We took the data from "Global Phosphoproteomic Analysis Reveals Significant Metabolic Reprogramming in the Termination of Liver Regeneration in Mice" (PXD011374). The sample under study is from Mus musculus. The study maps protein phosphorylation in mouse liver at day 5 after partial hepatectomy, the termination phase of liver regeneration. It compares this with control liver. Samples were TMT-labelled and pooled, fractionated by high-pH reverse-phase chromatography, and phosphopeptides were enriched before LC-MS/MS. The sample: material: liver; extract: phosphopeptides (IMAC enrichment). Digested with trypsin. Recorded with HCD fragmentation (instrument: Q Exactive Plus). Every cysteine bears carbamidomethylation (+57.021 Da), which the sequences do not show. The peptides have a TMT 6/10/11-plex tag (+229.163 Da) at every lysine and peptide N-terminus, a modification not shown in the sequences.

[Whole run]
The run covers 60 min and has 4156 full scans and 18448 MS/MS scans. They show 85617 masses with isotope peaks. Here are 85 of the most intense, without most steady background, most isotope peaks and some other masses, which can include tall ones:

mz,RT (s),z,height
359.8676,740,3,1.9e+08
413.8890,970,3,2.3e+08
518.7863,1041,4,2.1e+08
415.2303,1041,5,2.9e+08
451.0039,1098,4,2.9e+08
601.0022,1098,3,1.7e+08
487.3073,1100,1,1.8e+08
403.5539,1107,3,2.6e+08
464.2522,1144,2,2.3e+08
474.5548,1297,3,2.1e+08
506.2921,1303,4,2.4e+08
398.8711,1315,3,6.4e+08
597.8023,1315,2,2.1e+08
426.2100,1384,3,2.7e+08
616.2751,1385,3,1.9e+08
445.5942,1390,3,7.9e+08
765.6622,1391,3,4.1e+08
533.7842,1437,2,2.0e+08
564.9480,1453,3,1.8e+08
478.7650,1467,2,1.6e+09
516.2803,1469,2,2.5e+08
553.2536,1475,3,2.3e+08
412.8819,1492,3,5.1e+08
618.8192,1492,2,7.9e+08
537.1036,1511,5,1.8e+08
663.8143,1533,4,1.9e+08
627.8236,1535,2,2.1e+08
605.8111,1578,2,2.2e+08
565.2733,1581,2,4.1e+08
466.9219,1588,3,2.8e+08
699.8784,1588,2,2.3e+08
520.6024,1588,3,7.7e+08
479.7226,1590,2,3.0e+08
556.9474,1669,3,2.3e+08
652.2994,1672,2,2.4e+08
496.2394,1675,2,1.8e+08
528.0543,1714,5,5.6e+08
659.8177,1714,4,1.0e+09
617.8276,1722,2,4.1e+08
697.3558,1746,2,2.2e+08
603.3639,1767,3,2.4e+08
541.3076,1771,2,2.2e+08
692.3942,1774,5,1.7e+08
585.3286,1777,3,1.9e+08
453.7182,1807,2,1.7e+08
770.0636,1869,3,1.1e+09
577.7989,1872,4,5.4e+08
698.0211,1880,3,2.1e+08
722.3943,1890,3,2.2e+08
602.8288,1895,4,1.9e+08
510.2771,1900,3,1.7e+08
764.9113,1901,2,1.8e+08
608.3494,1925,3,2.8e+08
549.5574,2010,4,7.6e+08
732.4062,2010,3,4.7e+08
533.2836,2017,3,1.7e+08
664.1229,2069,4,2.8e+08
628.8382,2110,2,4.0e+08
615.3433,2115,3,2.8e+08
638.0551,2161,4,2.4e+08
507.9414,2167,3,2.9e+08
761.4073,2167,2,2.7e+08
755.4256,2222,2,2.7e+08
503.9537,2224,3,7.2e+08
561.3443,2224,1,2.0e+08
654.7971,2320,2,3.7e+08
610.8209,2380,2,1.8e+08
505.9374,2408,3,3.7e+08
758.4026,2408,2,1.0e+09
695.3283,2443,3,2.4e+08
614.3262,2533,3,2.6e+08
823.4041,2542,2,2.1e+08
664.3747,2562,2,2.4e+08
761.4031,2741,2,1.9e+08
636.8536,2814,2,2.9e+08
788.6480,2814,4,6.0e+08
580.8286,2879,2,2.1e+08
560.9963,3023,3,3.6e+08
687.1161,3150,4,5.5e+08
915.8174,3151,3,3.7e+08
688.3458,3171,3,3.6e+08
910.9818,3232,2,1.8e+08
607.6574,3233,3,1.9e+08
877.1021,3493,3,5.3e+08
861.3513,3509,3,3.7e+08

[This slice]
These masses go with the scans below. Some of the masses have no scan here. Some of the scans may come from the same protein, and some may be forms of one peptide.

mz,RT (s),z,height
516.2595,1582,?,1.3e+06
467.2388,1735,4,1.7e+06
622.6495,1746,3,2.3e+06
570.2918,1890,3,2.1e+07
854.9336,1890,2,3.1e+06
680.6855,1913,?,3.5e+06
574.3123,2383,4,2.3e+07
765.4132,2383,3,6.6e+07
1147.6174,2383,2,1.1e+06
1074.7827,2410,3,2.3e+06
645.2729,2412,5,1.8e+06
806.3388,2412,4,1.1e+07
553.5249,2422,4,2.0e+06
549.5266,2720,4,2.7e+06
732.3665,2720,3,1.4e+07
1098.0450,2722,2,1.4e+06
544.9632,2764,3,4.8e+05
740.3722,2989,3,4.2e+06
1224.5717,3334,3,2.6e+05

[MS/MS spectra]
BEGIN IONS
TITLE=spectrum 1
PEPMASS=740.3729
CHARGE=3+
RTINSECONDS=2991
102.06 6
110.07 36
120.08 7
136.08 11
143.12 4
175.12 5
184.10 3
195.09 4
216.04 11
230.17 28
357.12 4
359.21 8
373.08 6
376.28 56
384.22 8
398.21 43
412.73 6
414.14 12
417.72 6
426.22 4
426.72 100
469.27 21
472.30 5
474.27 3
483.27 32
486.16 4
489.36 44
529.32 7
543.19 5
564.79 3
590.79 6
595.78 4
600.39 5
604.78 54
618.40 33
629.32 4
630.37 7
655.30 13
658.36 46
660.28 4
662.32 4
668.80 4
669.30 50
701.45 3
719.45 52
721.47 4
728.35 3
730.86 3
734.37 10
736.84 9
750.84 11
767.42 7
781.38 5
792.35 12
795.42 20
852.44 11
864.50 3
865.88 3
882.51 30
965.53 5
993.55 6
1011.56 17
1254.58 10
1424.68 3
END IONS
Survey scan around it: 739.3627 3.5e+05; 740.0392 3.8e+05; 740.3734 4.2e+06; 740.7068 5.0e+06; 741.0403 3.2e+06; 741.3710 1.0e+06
Candidates, best first:
#1 ELGEHGLY(+79.97)EYTELK, 99%
Source protein: Aldehyde dehydrogenase 1A1 (Aldh1a1, P24549) (or a close relative)
Fragment annotation:
* 102.06 = immonium E
* 110.07 = immonium H
* 136.08 = immonium Y
* 195.09 = internal-HG
* 216.04 = immonium Y(ph)
* 230.17 = intact tag
* 357.12 = internal-LY(+79.97)
* 359.21 = b1
* 373.08 = internal-Y(+79.97)E
* 376.28 = y1
* 398.21 = b5(2+)
* 414.14 = internal-GLY(+79.97)
* 417.72 = b6-H2O(2+)
* 426.72 = b6(2+)
* 472.30 = b2
* 483.27 = b7(2+)
* 486.16 = internal-LY(+79.97)E
* 489.36 = y2
* 529.32 = b3
* 543.19 = internal-GLY(+79.97)E
* 595.78 = b8-H2O(2+)
* 600.39 = y3-H2O
* 604.78 = b8(2+)
* 618.40 = y3
* 630.37 = a4
* 658.36 = b4
* 669.30 = b9(2+)
* 719.45 = y4
* 734.37 = prec-H2O(3+)
* 750.84 = b10(2+)
* 767.42 = a5
* 781.38 = y10(2+)
* 792.35 = b11-H2O(2+)
* 795.42 = b5
* 852.44 = b6
* 864.50 = y5-H2O
* 865.88 = b12(2+)
* 882.51 = y5
* 965.53 = b7
* 993.55 = y6-H2O
* 1011.56 = y6
* 1254.58 = y7
* 1424.68 = y9

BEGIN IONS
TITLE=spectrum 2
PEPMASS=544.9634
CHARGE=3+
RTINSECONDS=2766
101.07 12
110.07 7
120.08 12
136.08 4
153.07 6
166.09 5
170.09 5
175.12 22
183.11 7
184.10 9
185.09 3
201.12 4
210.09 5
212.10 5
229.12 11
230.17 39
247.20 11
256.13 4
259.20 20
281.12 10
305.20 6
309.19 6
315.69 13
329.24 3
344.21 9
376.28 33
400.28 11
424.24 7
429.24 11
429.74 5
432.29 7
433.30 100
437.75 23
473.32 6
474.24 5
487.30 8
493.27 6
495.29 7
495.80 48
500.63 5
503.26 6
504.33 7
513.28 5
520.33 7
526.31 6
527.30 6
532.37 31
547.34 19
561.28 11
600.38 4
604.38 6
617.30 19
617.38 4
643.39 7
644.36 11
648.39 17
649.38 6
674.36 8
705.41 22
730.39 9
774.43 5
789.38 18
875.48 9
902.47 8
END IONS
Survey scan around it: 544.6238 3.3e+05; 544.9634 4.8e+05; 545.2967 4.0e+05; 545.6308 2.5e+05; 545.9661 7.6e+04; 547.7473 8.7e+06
Candidates, best first:
#1 VAFTGS(+79.97)TQVGK, 75%
#2 VAFTGST(+79.97)QVGK, 20%
Source protein: Aldehyde dehydrogenase 1A1 (Aldh1a1, P24549)
Fragment annotation for the leading candidate:
* 101.07 = immonium Q
* 120.08 = immonium F
* 230.17 = intact tag
* 329.24 = b1
* 376.28 = y1
* 400.28 = b2
* 433.30 = y2
* 532.37 = y3
* 547.34 = b3
* 617.30 = y9(2+)
* 643.39 = y4-NH3
* 648.39 = b4
* 705.41 = b5
* 774.43 = b6-H3PO4
* 875.48 = b7-H3PO4

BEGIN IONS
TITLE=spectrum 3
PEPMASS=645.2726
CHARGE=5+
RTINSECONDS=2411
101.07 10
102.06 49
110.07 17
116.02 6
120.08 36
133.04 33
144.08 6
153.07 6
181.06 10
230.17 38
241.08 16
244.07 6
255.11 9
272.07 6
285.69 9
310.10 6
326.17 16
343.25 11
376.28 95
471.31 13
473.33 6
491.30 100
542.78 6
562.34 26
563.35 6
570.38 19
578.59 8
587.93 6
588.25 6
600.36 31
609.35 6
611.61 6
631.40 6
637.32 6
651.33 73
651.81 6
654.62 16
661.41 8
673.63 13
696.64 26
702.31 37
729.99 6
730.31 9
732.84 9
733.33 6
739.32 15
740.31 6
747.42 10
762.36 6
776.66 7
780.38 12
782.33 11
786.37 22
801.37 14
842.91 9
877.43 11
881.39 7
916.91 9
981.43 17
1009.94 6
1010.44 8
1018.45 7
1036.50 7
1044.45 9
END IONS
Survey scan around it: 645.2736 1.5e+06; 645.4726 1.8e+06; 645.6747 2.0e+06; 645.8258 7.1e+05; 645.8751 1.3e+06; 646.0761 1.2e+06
Candidates, best first:
#1 IQEFCEQHYHCAEGS(+79.97)QEECDK, 99%
Source protein: Tyrosine aminotransferase (Tat, Q8QZR1)
Fragment annotation:
* 101.07 = immonium Q
* 102.06 = immonium E
* 110.07 = immonium H
* 120.08 = immonium F
* 133.04 = immonium C(cam)
* 230.17 = intact tag
* 326.17 = y3(2+)
* 343.25 = b1
* 376.28 = y1
* 471.31 = b2
* 491.30 = y2
* 587.93 = b11(3+)
* 600.36 = b3
* 611.61 = b12(3+)
* 651.33 = y3
* 654.62 = b13(3+)
* 673.63 = b14(3+)
* 732.84 = b9(2+)
* 747.42 = b4
* 762.36 = y4-H2O
* 780.38 = y4
* 801.37 = b10(2+)
* 881.39 = b11(2+)
* 916.91 = b12(2+)
* 981.43 = b13(2+)
* 1009.94 = b14(2+)
* 1010.44 = b14(2+) isotope
* 1036.50 = b6
* 1044.45 = b15-H3PO4(2+)

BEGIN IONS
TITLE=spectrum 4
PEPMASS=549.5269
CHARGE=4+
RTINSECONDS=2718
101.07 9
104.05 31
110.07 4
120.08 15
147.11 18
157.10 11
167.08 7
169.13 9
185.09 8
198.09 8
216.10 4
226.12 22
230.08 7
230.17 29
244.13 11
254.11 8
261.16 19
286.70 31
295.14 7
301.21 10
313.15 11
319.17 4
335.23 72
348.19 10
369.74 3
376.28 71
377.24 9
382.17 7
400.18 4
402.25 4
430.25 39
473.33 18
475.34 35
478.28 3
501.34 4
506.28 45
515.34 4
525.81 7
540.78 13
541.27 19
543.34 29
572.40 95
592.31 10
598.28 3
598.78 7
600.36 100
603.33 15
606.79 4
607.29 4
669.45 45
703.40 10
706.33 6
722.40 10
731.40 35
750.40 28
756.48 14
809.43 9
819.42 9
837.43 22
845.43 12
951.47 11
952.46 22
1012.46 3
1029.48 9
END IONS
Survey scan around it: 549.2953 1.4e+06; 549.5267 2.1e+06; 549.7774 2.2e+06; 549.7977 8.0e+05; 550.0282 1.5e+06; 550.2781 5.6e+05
Candidates, best first:
#1 AELGMNDS(+79.97)PSQSPPVK, 65%
#2 AELGMNDSPS(+79.97)QSPPVK, 25%
Source protein: Acetyl-coenzyme A synthetase, cytoplasmic (Acss2, Q9QXG4)
Fragment annotation for the leading candidate:
* 101.07 = immonium Q
* 104.05 = immonium M
* 157.10 = internal-PS-CO
* 167.08 = internal-PS-H2O
* 185.09 = internal-PS
* 198.09 = internal-SQ-H2O
* 216.10 = internal-SQ
* 230.08 = internal-ND
* 230.17 = intact tag
* 286.70 = y3(2+)
* 295.14 = internal-PSQ-H2O
* 301.21 = b1
* 313.15 = internal-PSQ
* 335.23 = y4(2+)
* 369.74 = y5-H2O(2+)
* 376.28 = y1
* 400.18 = internal-PSQS
* 402.25 = a2
* 430.25 = b2
* 475.34 = y2
* 515.34 = a3
* 525.81 = y8-H2O(2+)
* 543.34 = b3
* 572.40 = y3
* 600.36 = b4
* 669.45 = y4
* 703.40 = a5
* 731.40 = b5
* 756.48 = y5
* 845.43 = b6
* 1029.48 = b8-H3PO4

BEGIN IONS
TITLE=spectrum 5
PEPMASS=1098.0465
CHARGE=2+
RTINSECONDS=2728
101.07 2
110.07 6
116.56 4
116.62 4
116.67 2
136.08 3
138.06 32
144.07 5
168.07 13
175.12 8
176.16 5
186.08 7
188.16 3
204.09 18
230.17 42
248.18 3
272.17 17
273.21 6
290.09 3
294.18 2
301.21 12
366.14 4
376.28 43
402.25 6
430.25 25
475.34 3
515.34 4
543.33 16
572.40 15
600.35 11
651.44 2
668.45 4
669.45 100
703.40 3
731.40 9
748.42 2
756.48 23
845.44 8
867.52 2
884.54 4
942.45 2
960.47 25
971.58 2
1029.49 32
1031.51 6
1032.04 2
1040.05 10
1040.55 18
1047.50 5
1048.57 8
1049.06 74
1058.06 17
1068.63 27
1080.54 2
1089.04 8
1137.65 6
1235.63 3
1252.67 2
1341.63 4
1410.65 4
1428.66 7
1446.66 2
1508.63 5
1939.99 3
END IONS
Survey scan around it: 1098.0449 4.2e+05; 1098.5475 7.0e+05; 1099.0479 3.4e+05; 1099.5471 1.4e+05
Candidates, best first:
#1 AELGMNDS(+79.97)PSQSPPVK, 99%
Source protein: Acetyl-coenzyme A synthetase, cytoplasmic (Acss2, Q9QXG4)
Fragment annotation:
* 101.07 = immonium Q
* 230.17 = intact tag
* 273.21 = a1
* 294.18 = internal-PPV
* 301.21 = b1
* 376.28 = y1
* 402.25 = a2
* 430.25 = b2
* 475.34 = y2
* 515.34 = a3
* 543.33 = b3
* 572.40 = y3
* 600.35 = b4
* 651.44 = y4-H2O
* 669.45 = y4
* 703.40 = a5
* 731.40 = b5
* 756.48 = y5
* 845.44 = b6
* 867.52 = y6-NH3
* 884.54 = y6
* 942.45 = b7-H2O
* 960.47 = b7
* 971.58 = y7
* 1029.49 = b8-H3PO4
* 1049.06 = prec-H3PO4(2+)
* 1068.63 = y8
* 1089.04 = prec-H2O(2+)
* 1137.65 = y9-H3PO4
* 1235.63 = y9
* 1252.67 = y10-H3PO4
* 1341.63 = b11-H3PO4
* 1428.66 = b12-H3PO4
* 1508.63 = b12-H2O

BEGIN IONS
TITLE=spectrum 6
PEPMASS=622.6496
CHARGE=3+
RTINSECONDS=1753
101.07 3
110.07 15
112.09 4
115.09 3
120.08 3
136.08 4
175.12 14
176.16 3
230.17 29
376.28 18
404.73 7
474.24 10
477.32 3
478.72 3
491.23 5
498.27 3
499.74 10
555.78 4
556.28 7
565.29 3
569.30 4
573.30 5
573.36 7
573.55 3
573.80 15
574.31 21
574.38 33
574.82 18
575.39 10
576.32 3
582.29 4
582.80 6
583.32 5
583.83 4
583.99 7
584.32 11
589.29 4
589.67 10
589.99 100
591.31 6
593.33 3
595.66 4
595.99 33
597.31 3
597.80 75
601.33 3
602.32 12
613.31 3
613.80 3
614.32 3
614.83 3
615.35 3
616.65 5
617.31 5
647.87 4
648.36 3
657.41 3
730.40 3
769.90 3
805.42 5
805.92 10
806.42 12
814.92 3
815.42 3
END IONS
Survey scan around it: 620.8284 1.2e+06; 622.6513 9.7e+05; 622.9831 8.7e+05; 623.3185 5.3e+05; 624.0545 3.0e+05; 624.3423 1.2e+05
Candidates, best first:
#1 EDACHRLT(+79.97)PTK, 99%
Source protein: Leucine-rich repeat and calponin homology domain-containing protein 1 (Lrch1, P62046)
Fragment annotation:
* 110.07 = immonium H
* 112.09 = immonium R-NH3
* 230.17 = intact tag
* 376.28 = y1
* 474.24 = b2
* 477.32 = y2
* 491.23 = b6-NH3(2+)
* 499.74 = b6(2+)
* 556.28 = b7(2+)
* 574.38 = y3
* 589.99 = prec-H3PO4(3+)
* 597.80 = b8-H3PO4(2+)
* 616.65 = prec-H2O(3+)
* 647.87 = y9-H3PO4(2+)
* 657.41 = y4-H3PO4

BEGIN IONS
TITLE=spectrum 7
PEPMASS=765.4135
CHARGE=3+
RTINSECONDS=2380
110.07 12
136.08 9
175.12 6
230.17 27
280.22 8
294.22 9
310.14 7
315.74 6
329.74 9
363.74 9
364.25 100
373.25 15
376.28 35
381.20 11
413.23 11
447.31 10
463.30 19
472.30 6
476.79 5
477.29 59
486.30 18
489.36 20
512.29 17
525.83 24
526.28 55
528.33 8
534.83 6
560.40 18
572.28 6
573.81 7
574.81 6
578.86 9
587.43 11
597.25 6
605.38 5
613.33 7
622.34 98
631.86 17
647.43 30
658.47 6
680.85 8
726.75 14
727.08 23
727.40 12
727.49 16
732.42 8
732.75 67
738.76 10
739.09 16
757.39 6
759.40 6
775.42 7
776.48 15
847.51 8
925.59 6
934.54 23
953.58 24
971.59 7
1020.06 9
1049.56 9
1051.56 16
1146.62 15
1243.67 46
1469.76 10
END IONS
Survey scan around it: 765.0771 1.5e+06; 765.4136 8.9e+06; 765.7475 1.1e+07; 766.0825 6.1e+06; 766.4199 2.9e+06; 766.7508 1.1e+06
Candidates, best first:
#1 KAS(+79.97)PEPPDSAESALK, 99%
Source protein: Probable E3 ubiquitin-protein ligase IRF2BPL (Irf2bpl, Q8K3X4)
Fragment annotation:
* 230.17 = intact tag
* 294.22 = b1(2+)
* 310.14 = internal-PPD
* 329.74 = b2(2+)
* 364.25 = b3-H3PO4(2+)
* 376.28 = y1
* 413.23 = b3(2+)
* 477.29 = b5-H3PO4(2+)
* 489.36 = y2
* 525.83 = b6-H3PO4(2+)
* 526.28 = b5(2+)
* 560.40 = y3
* 573.81 = y9(2+)
* 574.81 = b6(2+)
* 587.43 = b1
* 597.25 = internal-PPDSAE
* 613.33 = y10-H2O(2+)
* 622.34 = y10(2+)
* 631.86 = b8-H3PO4(2+)
* 647.43 = y4
* 658.47 = b2
* 680.85 = b8(2+)
* 727.49 = b3-H3PO4
* 732.75 = prec-H3PO4(3+)
* 759.40 = prec-H2O(3+)
* 775.42 = b11-H3PO4(2+)
* 776.48 = y5
* 847.51 = y6
* 934.54 = y7
* 953.58 = b5-H3PO4
* 1049.56 = y8
* 1051.56 = b5
* 1146.62 = y9
* 1243.67 = y10
* 1469.76 = y12

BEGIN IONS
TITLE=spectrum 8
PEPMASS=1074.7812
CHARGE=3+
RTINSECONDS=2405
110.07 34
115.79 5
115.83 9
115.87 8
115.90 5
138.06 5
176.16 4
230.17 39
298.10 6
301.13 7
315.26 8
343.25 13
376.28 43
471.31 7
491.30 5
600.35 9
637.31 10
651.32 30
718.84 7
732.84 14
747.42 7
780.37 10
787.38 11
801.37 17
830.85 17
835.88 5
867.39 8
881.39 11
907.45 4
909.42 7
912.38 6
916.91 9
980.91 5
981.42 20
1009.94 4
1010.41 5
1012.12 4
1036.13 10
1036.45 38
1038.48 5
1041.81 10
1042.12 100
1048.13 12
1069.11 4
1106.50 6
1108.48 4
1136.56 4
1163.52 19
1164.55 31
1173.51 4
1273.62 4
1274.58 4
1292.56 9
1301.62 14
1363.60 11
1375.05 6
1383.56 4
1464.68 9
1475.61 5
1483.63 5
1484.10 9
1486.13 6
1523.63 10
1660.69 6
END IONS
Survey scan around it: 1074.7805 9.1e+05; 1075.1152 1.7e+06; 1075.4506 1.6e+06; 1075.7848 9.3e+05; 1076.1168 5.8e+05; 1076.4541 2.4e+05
Same neutral mass as scan 3, in a different charge state and at about the same time. The peaks in common include scan 3's b10(2+), b11(2+), b12(2+), b13(2+), b14(2+), y1, y2 and y4.
Candidates, best first:
#1 IQEFCEQHYHCAEGS(+79.97)QEECDK, 99%
Source protein: Tyrosine aminotransferase (Tat, Q8QZR1)
Fragment annotation:
* 110.07 = immonium H
* 230.17 = intact tag
* 298.10 = internal-HC
* 301.13 = internal-HY
* 315.26 = a1
* 343.25 = b1
* 376.28 = y1
* 471.31 = b2
* 491.30 = y2
* 600.35 = b3
* 651.32 = b8(2+)
* 732.84 = b9(2+)
* 747.42 = b4
* 780.37 = y4
* 801.37 = b10(2+)
* 830.85 = y12-H3PO4(2+)
* 881.39 = b11(2+)
* 907.45 = b5
* 909.42 = y5
* 912.38 = y13-H3PO4(2+)
* 916.91 = b12(2+)
* 980.91 = y14-H3PO4(2+)
* 981.42 = b13(2+)
* 1009.94 = b14(2+)
* 1042.12 = prec-H3PO4(3+)
* 1069.11 = prec-NH3(3+)
* 1106.50 = y7-H3PO4
* 1108.48 = b16-H3PO4(2+)
* 1136.56 = a7
* 1163.52 = y8-H3PO4
* 1164.55 = b7
* 1273.62 = a8
* 1292.56 = y9-H3PO4
* 1301.62 = b8
* 1363.60 = y10-H3PO4
* 1375.05 = b20-H3PO4(2+)
* 1464.68 = b9
* 1523.63 = y11-H3PO4
* 1660.69 = y12-H3PO4

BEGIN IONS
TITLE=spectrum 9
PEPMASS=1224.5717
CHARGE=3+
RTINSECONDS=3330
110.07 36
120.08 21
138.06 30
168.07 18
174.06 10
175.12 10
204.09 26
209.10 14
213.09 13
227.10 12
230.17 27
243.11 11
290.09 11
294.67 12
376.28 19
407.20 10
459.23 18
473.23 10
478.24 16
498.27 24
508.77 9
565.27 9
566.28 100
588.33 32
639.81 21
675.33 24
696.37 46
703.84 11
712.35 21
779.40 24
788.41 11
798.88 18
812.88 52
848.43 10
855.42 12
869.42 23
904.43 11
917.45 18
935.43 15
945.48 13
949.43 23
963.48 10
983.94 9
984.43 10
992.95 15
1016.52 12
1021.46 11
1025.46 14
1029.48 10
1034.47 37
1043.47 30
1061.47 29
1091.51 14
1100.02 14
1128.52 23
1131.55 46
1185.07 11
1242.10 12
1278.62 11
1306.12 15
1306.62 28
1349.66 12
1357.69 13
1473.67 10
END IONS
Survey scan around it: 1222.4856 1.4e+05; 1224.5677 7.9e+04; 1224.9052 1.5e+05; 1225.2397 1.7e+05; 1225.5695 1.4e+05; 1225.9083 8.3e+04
Candidates, best first: no peptide assigned

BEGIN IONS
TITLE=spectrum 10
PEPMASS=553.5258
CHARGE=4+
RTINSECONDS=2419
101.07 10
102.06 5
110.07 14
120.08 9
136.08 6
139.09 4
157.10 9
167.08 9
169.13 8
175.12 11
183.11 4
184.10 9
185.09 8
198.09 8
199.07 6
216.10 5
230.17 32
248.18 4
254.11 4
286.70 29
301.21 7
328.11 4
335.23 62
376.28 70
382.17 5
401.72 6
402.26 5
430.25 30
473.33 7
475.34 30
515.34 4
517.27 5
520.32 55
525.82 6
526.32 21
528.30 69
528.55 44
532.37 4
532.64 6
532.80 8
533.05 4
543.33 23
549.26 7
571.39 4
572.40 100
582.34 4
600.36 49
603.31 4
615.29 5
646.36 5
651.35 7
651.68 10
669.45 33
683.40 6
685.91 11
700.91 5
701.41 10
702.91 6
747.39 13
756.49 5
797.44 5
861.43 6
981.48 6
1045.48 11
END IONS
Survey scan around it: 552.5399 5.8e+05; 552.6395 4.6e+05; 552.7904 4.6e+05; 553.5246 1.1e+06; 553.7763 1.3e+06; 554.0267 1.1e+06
Compared with scan 5, this peptide measures about 16.00 Da heavier. Recurring here: that scan's b1, b2, b3, b4, y1, y2, y3 and y4. Shifted by that mass: scan 5's b5 to 747.39, b6 to 861.43.
Candidates, best first:
#1 AELGM(+15.99)NDS(+79.97)PSQSPPVK, 80%
#2 AELGM(+15.99)NDSPS(+79.97)QSPPVK, 15%
Source protein: Acetyl-coenzyme A synthetase, cytoplasmic (Acss2, Q9QXG4)
Fragment annotation for the leading candidate:
* 101.07 = immonium Q
* 102.06 = immonium E
* 157.10 = internal-PS-CO
* 167.08 = internal-PS-H2O
* 185.09 = internal-PS
* 198.09 = internal-SQ-H2O
* 216.10 = internal-SQ
* 230.17 = intact tag
* 286.70 = y3(2+)
* 301.21 = b1
* 335.23 = y4(2+)
* 376.28 = y1
* 402.26 = a2
* 430.25 = b2
* 475.34 = y2
* 515.34 = a3
* 525.82 = y8-H2O(2+)
* 543.33 = b3
* 549.26 = prec-NH3(4+)
* 572.40 = y3
* 582.34 = b4-H2O
* 600.36 = b4
* 669.45 = y4
* 683.40 = b5-CH4SO
* 747.39 = b5
* 797.44 = b6-CH4SO
* 861.43 = b6
* 1045.48 = b8-H3PO4

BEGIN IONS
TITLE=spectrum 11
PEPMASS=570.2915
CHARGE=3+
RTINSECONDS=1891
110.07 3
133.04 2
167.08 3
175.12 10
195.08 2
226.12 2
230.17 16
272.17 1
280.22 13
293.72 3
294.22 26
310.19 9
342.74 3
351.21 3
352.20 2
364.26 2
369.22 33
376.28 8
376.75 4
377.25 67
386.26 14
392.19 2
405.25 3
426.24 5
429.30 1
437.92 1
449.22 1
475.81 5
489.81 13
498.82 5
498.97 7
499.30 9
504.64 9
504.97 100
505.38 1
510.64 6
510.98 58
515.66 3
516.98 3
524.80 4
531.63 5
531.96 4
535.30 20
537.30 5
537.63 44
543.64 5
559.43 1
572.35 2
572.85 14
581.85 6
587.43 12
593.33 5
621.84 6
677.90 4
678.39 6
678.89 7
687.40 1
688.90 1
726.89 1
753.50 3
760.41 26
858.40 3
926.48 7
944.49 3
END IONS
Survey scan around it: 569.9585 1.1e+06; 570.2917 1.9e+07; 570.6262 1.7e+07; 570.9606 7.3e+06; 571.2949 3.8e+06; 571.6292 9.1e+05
Candidates, best first:
#1 KPS(+79.97)PQPS(+79.97)PPR, 99%
Source protein: Cyclin-K (Ccnk, O88874)
Fragment annotation:
* 175.12 = y1
* 226.12 = internal-PQ
* 230.17 = intact tag
* 272.17 = y2
* 294.22 = b1(2+)
* 342.74 = b2(2+)
* 351.21 = y3-H2O
* 352.20 = y3-NH3
* 369.22 = y3
* 377.25 = b3-H3PO4(2+)
* 426.24 = b3(2+)
* 489.81 = b5-H3PO4(2+)
* 535.30 = y5-H3PO4
* 537.63 = prec-H3PO4(3+)
* 559.43 = a1
* 587.43 = b1
* 621.84 = b7-H3PO4(2+)
* 753.50 = b3-H3PO4
* 760.41 = y7-H3PO4

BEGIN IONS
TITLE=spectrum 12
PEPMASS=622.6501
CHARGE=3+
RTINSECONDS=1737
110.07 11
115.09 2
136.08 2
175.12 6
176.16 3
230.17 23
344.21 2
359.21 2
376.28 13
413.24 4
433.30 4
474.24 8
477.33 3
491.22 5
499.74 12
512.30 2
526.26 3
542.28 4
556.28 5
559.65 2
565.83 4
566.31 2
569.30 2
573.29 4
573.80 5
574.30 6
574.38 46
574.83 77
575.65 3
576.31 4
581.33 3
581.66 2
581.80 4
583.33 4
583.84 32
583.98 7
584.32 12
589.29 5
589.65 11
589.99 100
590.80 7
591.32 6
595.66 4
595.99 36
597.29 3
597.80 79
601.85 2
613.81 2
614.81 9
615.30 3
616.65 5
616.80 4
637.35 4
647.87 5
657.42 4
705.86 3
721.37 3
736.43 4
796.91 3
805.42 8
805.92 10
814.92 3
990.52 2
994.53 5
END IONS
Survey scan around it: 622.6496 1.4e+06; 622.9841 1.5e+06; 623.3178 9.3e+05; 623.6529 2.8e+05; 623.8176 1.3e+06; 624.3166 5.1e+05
Same precursor as scan 6 and at about the same time. The peaks in common include scan 6's b2, b6(2+), b7(2+), y1, y2 and y3.
Candidates, best first:
#1 EDACHRLT(+79.97)PTK, 99%
Source protein: Leucine-rich repeat and calponin homology domain-containing protein 1 (Lrch1, P62046)
Fragment annotation:
* 110.07 = immonium H
* 230.17 = intact tag
* 359.21 = b1
* 376.28 = y1
* 474.24 = b2
* 477.33 = y2
* 491.22 = b6-NH3(2+)
* 499.74 = b6(2+)
* 556.28 = b7(2+)
* 574.38 = y3
* 589.99 = prec-H3PO4(3+)
* 597.80 = b8-H3PO4(2+)
* 616.65 = prec-H2O(3+)
* 647.87 = y9-H3PO4(2+)
* 657.42 = y4-H3PO4

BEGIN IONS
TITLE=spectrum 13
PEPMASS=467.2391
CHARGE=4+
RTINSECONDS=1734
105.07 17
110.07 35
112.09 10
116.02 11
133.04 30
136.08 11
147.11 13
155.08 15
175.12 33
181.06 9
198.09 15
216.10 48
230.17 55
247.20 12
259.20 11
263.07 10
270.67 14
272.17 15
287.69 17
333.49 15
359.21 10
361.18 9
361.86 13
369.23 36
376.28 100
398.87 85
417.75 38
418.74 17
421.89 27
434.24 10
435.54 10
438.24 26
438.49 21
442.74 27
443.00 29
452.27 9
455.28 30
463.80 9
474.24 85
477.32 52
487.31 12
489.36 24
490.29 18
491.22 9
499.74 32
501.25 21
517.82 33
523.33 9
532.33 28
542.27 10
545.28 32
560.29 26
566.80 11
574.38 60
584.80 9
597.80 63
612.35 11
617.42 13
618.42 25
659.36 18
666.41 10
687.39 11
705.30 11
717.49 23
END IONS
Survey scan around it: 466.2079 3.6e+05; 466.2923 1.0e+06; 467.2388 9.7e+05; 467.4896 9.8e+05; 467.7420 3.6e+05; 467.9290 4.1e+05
The same neutral mass as scan 6, at another charge and at about the same time. Recurring here: scan 6's b2, b6(2+), y1, y2 and y3.
Candidates, best first:
#1 EDACHRLT(+79.97)PTK, 99%
Source protein: Leucine-rich repeat and calponin homology domain-containing protein 1 (Lrch1, P62046)
Fragment annotation:
* 110.07 = immonium H
* 112.09 = immonium R-NH3
* 133.04 = immonium C(cam)
* 230.17 = intact tag
* 287.69 = y3(2+)
* 333.49 = b6(3+)
* 359.21 = b1
* 376.28 = y1
* 442.74 = prec-H3PO4(4+)
* 443.00 = prec-H3PO4(4+) isotope
* 463.80 = y6-H3PO4(2+)
* 474.24 = b2
* 477.32 = y2
* 491.22 = b6-NH3(2+)
* 499.74 = b6(2+)
* 532.33 = y7-H3PO4(2+)
* 545.28 = b3
* 574.38 = y3
* 597.80 = b8-H3PO4(2+)
* 612.35 = y8-H3PO4(2+)
* 705.30 = b4

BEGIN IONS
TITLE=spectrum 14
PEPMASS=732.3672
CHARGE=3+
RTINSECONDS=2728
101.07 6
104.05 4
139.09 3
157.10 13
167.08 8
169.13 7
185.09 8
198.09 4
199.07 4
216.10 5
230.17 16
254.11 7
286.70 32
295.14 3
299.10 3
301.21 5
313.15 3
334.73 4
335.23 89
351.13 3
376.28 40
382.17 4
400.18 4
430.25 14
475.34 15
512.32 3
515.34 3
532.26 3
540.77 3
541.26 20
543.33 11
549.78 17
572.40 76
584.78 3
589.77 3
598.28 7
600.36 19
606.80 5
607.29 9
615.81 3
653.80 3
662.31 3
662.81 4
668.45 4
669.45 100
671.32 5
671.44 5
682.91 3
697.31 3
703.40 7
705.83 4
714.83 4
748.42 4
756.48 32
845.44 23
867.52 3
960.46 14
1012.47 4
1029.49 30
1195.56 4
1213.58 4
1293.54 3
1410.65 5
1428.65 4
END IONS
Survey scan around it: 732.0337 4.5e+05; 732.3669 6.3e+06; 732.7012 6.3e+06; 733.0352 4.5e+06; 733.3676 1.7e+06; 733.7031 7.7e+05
The same neutral mass as scan 5, at another charge and at about the same time. Shared peaks include scan 5's b4, b6, b7, y1, y2, y3, y4 and y5.
Candidates, best first:
#1 AELGMNDS(+79.97)PSQSPPVK, 95%
Source protein: Acetyl-coenzyme A synthetase, cytoplasmic (Acss2, Q9QXG4)
Fragment annotation:
* 101.07 = immonium Q
* 104.05 = immonium M
* 157.10 = internal-PS-CO
* 167.08 = internal-PS-H2O
* 185.09 = internal-PS
* 198.09 = internal-SQ-H2O
* 216.10 = internal-SQ
* 230.17 = intact tag
* 286.70 = y3(2+)
* 295.14 = internal-PSQ-H2O
* 301.21 = b1
* 313.15 = internal-PSQ
* 335.23 = y4(2+)
* 376.28 = y1
* 400.18 = internal-PSQS
* 430.25 = b2
* 475.34 = y2
* 515.34 = a3
* 543.33 = b3
* 572.40 = y3
* 600.36 = b4
* 669.45 = y4
* 756.48 = y5
* 845.44 = b6
* 867.52 = y6-NH3
* 960.46 = b7
* 1029.49 = b8-H3PO4
* 1213.58 = b10-H3PO4
* 1293.54 = b10-H2O
* 1428.65 = b12-H3PO4

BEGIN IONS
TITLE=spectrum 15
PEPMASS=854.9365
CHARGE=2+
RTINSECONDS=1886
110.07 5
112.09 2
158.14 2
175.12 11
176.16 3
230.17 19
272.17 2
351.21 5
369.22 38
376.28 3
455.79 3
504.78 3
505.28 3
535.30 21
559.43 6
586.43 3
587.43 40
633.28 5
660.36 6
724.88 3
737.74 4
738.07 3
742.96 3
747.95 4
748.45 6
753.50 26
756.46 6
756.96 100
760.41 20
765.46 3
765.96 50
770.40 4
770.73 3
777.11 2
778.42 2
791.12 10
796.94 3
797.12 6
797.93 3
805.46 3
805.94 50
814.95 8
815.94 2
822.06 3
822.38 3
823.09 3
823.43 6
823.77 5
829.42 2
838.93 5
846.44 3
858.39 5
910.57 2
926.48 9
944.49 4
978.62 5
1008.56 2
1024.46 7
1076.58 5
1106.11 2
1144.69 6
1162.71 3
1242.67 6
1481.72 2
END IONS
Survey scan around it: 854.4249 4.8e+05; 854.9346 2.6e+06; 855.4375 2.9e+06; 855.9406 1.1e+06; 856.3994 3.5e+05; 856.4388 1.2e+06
Same neutral mass as scan 11, in a different charge state and at about the same time. Recurring here: scan 11's b1, y1, y2 and y3.
Candidates, best first:
#1 KPS(+79.97)PQPS(+79.97)PPR, 99%
Source protein: Cyclin-K (Ccnk, O88874)
Fragment annotation:
* 112.09 = immonium R-NH3
* 175.12 = y1
* 230.17 = intact tag
* 272.17 = y2
* 351.21 = y3-H2O
* 369.22 = y3
* 535.30 = y5-H3PO4
* 559.43 = a1
* 587.43 = b1
* 633.28 = y5
* 753.50 = b3-H3PO4
* 760.41 = y7-H3PO4
* 805.94 = prec-H3PO4(2+)
* 858.39 = y7
* 978.62 = b5-H3PO4
* 1024.46 = y9-H3PO4
* 1076.58 = b5
* 1242.67 = b7-H3PO4

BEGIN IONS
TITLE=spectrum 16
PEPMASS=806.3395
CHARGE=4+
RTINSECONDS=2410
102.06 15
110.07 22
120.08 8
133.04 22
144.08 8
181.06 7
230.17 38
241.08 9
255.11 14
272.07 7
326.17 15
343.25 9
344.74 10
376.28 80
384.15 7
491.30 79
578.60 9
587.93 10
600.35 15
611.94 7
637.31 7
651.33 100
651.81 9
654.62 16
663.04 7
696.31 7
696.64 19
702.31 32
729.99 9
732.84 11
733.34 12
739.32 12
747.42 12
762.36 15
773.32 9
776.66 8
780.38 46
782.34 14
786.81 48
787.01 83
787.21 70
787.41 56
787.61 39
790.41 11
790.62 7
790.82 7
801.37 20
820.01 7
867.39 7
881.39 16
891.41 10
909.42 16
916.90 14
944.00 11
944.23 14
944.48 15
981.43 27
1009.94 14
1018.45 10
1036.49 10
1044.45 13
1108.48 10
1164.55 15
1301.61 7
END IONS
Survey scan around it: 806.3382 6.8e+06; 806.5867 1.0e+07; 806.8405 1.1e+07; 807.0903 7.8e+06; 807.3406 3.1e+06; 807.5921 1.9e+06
The same neutral mass as scan 3, in a different charge state and at about the same time. The peaks in common include that scan's b13(2+), b13(3+), b14(2+), y1, y2, y3, y3(2+) and y4.
Candidates, best first:
#1 IQEFCEQHYHCAEGS(+79.97)QEECDK, 99%
Source protein: Tyrosine aminotransferase (Tat, Q8QZR1)
Fragment annotation:
* 102.06 = immonium E
* 110.07 = immonium H
* 120.08 = immonium F
* 133.04 = immonium C(cam)
* 230.17 = intact tag
* 326.17 = y3(2+)
* 343.25 = b1
* 376.28 = y1
* 491.30 = y2
* 587.93 = b11(3+)
* 600.35 = b3
* 651.33 = y3
* 654.62 = b13(3+)
* 732.84 = b9(2+)
* 733.34 = b9(2+) isotope
* 747.42 = b4
* 762.36 = y4-H2O
* 780.38 = y4
* 801.37 = b10(2+)
* 881.39 = b11(2+)
* 891.41 = y5-H2O
* 909.42 = y5
* 916.90 = b12(2+)
* 981.43 = b13(2+)
* 1009.94 = b14(2+)
* 1036.49 = b6
* 1044.45 = b15-H3PO4(2+)
* 1108.48 = b16-H3PO4(2+)
* 1164.55 = b7
* 1301.61 = b8

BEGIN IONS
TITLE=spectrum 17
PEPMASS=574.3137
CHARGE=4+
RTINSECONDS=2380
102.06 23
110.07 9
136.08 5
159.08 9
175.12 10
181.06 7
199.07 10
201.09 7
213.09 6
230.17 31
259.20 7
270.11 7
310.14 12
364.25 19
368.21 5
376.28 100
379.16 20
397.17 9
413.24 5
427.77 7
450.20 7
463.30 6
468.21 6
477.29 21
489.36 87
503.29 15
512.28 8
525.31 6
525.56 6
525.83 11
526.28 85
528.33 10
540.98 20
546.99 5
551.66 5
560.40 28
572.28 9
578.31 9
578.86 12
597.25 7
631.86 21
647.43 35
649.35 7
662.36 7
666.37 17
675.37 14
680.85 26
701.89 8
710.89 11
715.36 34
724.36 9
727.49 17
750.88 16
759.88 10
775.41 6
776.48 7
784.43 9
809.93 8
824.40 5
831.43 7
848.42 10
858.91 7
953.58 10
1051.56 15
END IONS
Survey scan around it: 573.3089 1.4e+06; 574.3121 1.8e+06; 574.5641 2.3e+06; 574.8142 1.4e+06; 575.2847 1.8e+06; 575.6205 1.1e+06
The same neutral mass as scan 7, at another charge and at about the same time. Recurring here: that scan's b5, b5(2+), b8(2+), y1, y2, y3, y4 and y5.
Candidates, best first:
#1 KAS(+79.97)PEPPDSAESALK, 99%
Source protein: Probable E3 ubiquitin-protein ligase IRF2BPL (Irf2bpl, Q8K3X4)
Fragment annotation:
* 102.06 = immonium E
* 159.08 = internal-SA
* 201.09 = internal-AE
* 213.09 = internal-PD
* 230.17 = intact tag
* 310.14 = internal-PPD
* 364.25 = b3-H3PO4(2+)
* 376.28 = y1
* 397.17 = internal-PPDS
* 413.24 = b3(2+)
* 468.21 = internal-PPDSA
* 477.29 = b5-H3PO4(2+)
* 489.36 = y2
* 525.83 = b6-H3PO4(2+)
* 526.28 = b5(2+)
* 560.40 = y3
* 597.25 = internal-PPDSAE
* 631.86 = b8-H3PO4(2+)
* 647.43 = y4
* 675.37 = b9-H3PO4(2+)
* 680.85 = b8(2+)
* 710.89 = b10-H3PO4(2+)
* 715.36 = b9-H2O(2+)
* 724.36 = b9(2+)
* 727.49 = b3-H3PO4
* 750.88 = b10-H2O(2+)
* 759.88 = b10(2+)
* 775.41 = b11-H3PO4(2+)
* 776.48 = y5
* 824.40 = b11(2+)
* 858.91 = b12-H2O(2+)
* 953.58 = b5-H3PO4
* 1051.56 = b5

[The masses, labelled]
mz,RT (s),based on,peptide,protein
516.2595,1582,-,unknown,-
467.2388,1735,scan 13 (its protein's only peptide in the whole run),EDACHRLT(+79.97)PTK,Lrch1 (rests on one peptide)
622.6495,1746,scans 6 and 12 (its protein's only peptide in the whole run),EDACHRLT(+79.97)PTK,Lrch1 (rests on one peptide)
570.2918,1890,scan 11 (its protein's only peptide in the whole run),KPS(+79.97)PQPS(+79.97)PPR,Ccnk (rests on one peptide)
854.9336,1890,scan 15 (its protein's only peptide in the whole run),KPS(+79.97)PQPS(+79.97)PPR,Ccnk (rests on one peptide)
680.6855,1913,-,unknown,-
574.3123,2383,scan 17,KAS(+79.97)PEPPDSAESALK,Irf2bpl
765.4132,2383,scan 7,KAS(+79.97)PEPPDSAESALK,Irf2bpl
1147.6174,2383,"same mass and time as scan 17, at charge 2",KAS(+79.97)PEPPDSAESALK,Irf2bpl
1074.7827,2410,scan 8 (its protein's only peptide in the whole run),IQEFCEQHYHCAEGS(+79.97)QEECDK,Tat (rests on one peptide)
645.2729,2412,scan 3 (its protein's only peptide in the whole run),IQEFCEQHYHCAEGS(+79.97)QEECDK,Tat (rests on one peptide)
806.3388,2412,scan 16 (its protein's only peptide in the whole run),IQEFCEQHYHCAEGS(+79.97)QEECDK,Tat (rests on one peptide)
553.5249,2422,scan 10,AELGM(+15.99)NDS(+79.97)PSQSPPVK (site uncertain),Acss2
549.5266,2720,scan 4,AELGMNDS(+79.97)PSQSPPVK (site uncertain),Acss2
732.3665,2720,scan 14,AELGMNDS(+79.97)PSQSPPVK,Acss2
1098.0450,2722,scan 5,AELGMNDS(+79.97)PSQSPPVK,Acss2
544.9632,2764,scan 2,VAFTGS(+79.97)TQVGK (site uncertain),Aldh1a1
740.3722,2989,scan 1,ELGEHGLY(+79.97)EYTELK,Aldh1a1 (or a close relative)
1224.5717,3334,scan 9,unknown,-

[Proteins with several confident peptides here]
- Scans 1 and 2: 2 peptides of Aldehyde dehydrogenase 1A1 (Aldh1a1, P24549). These scans cover residues 242-252 and 477-490 of its 501 residues. 1 of the peptides could also come from a close relative.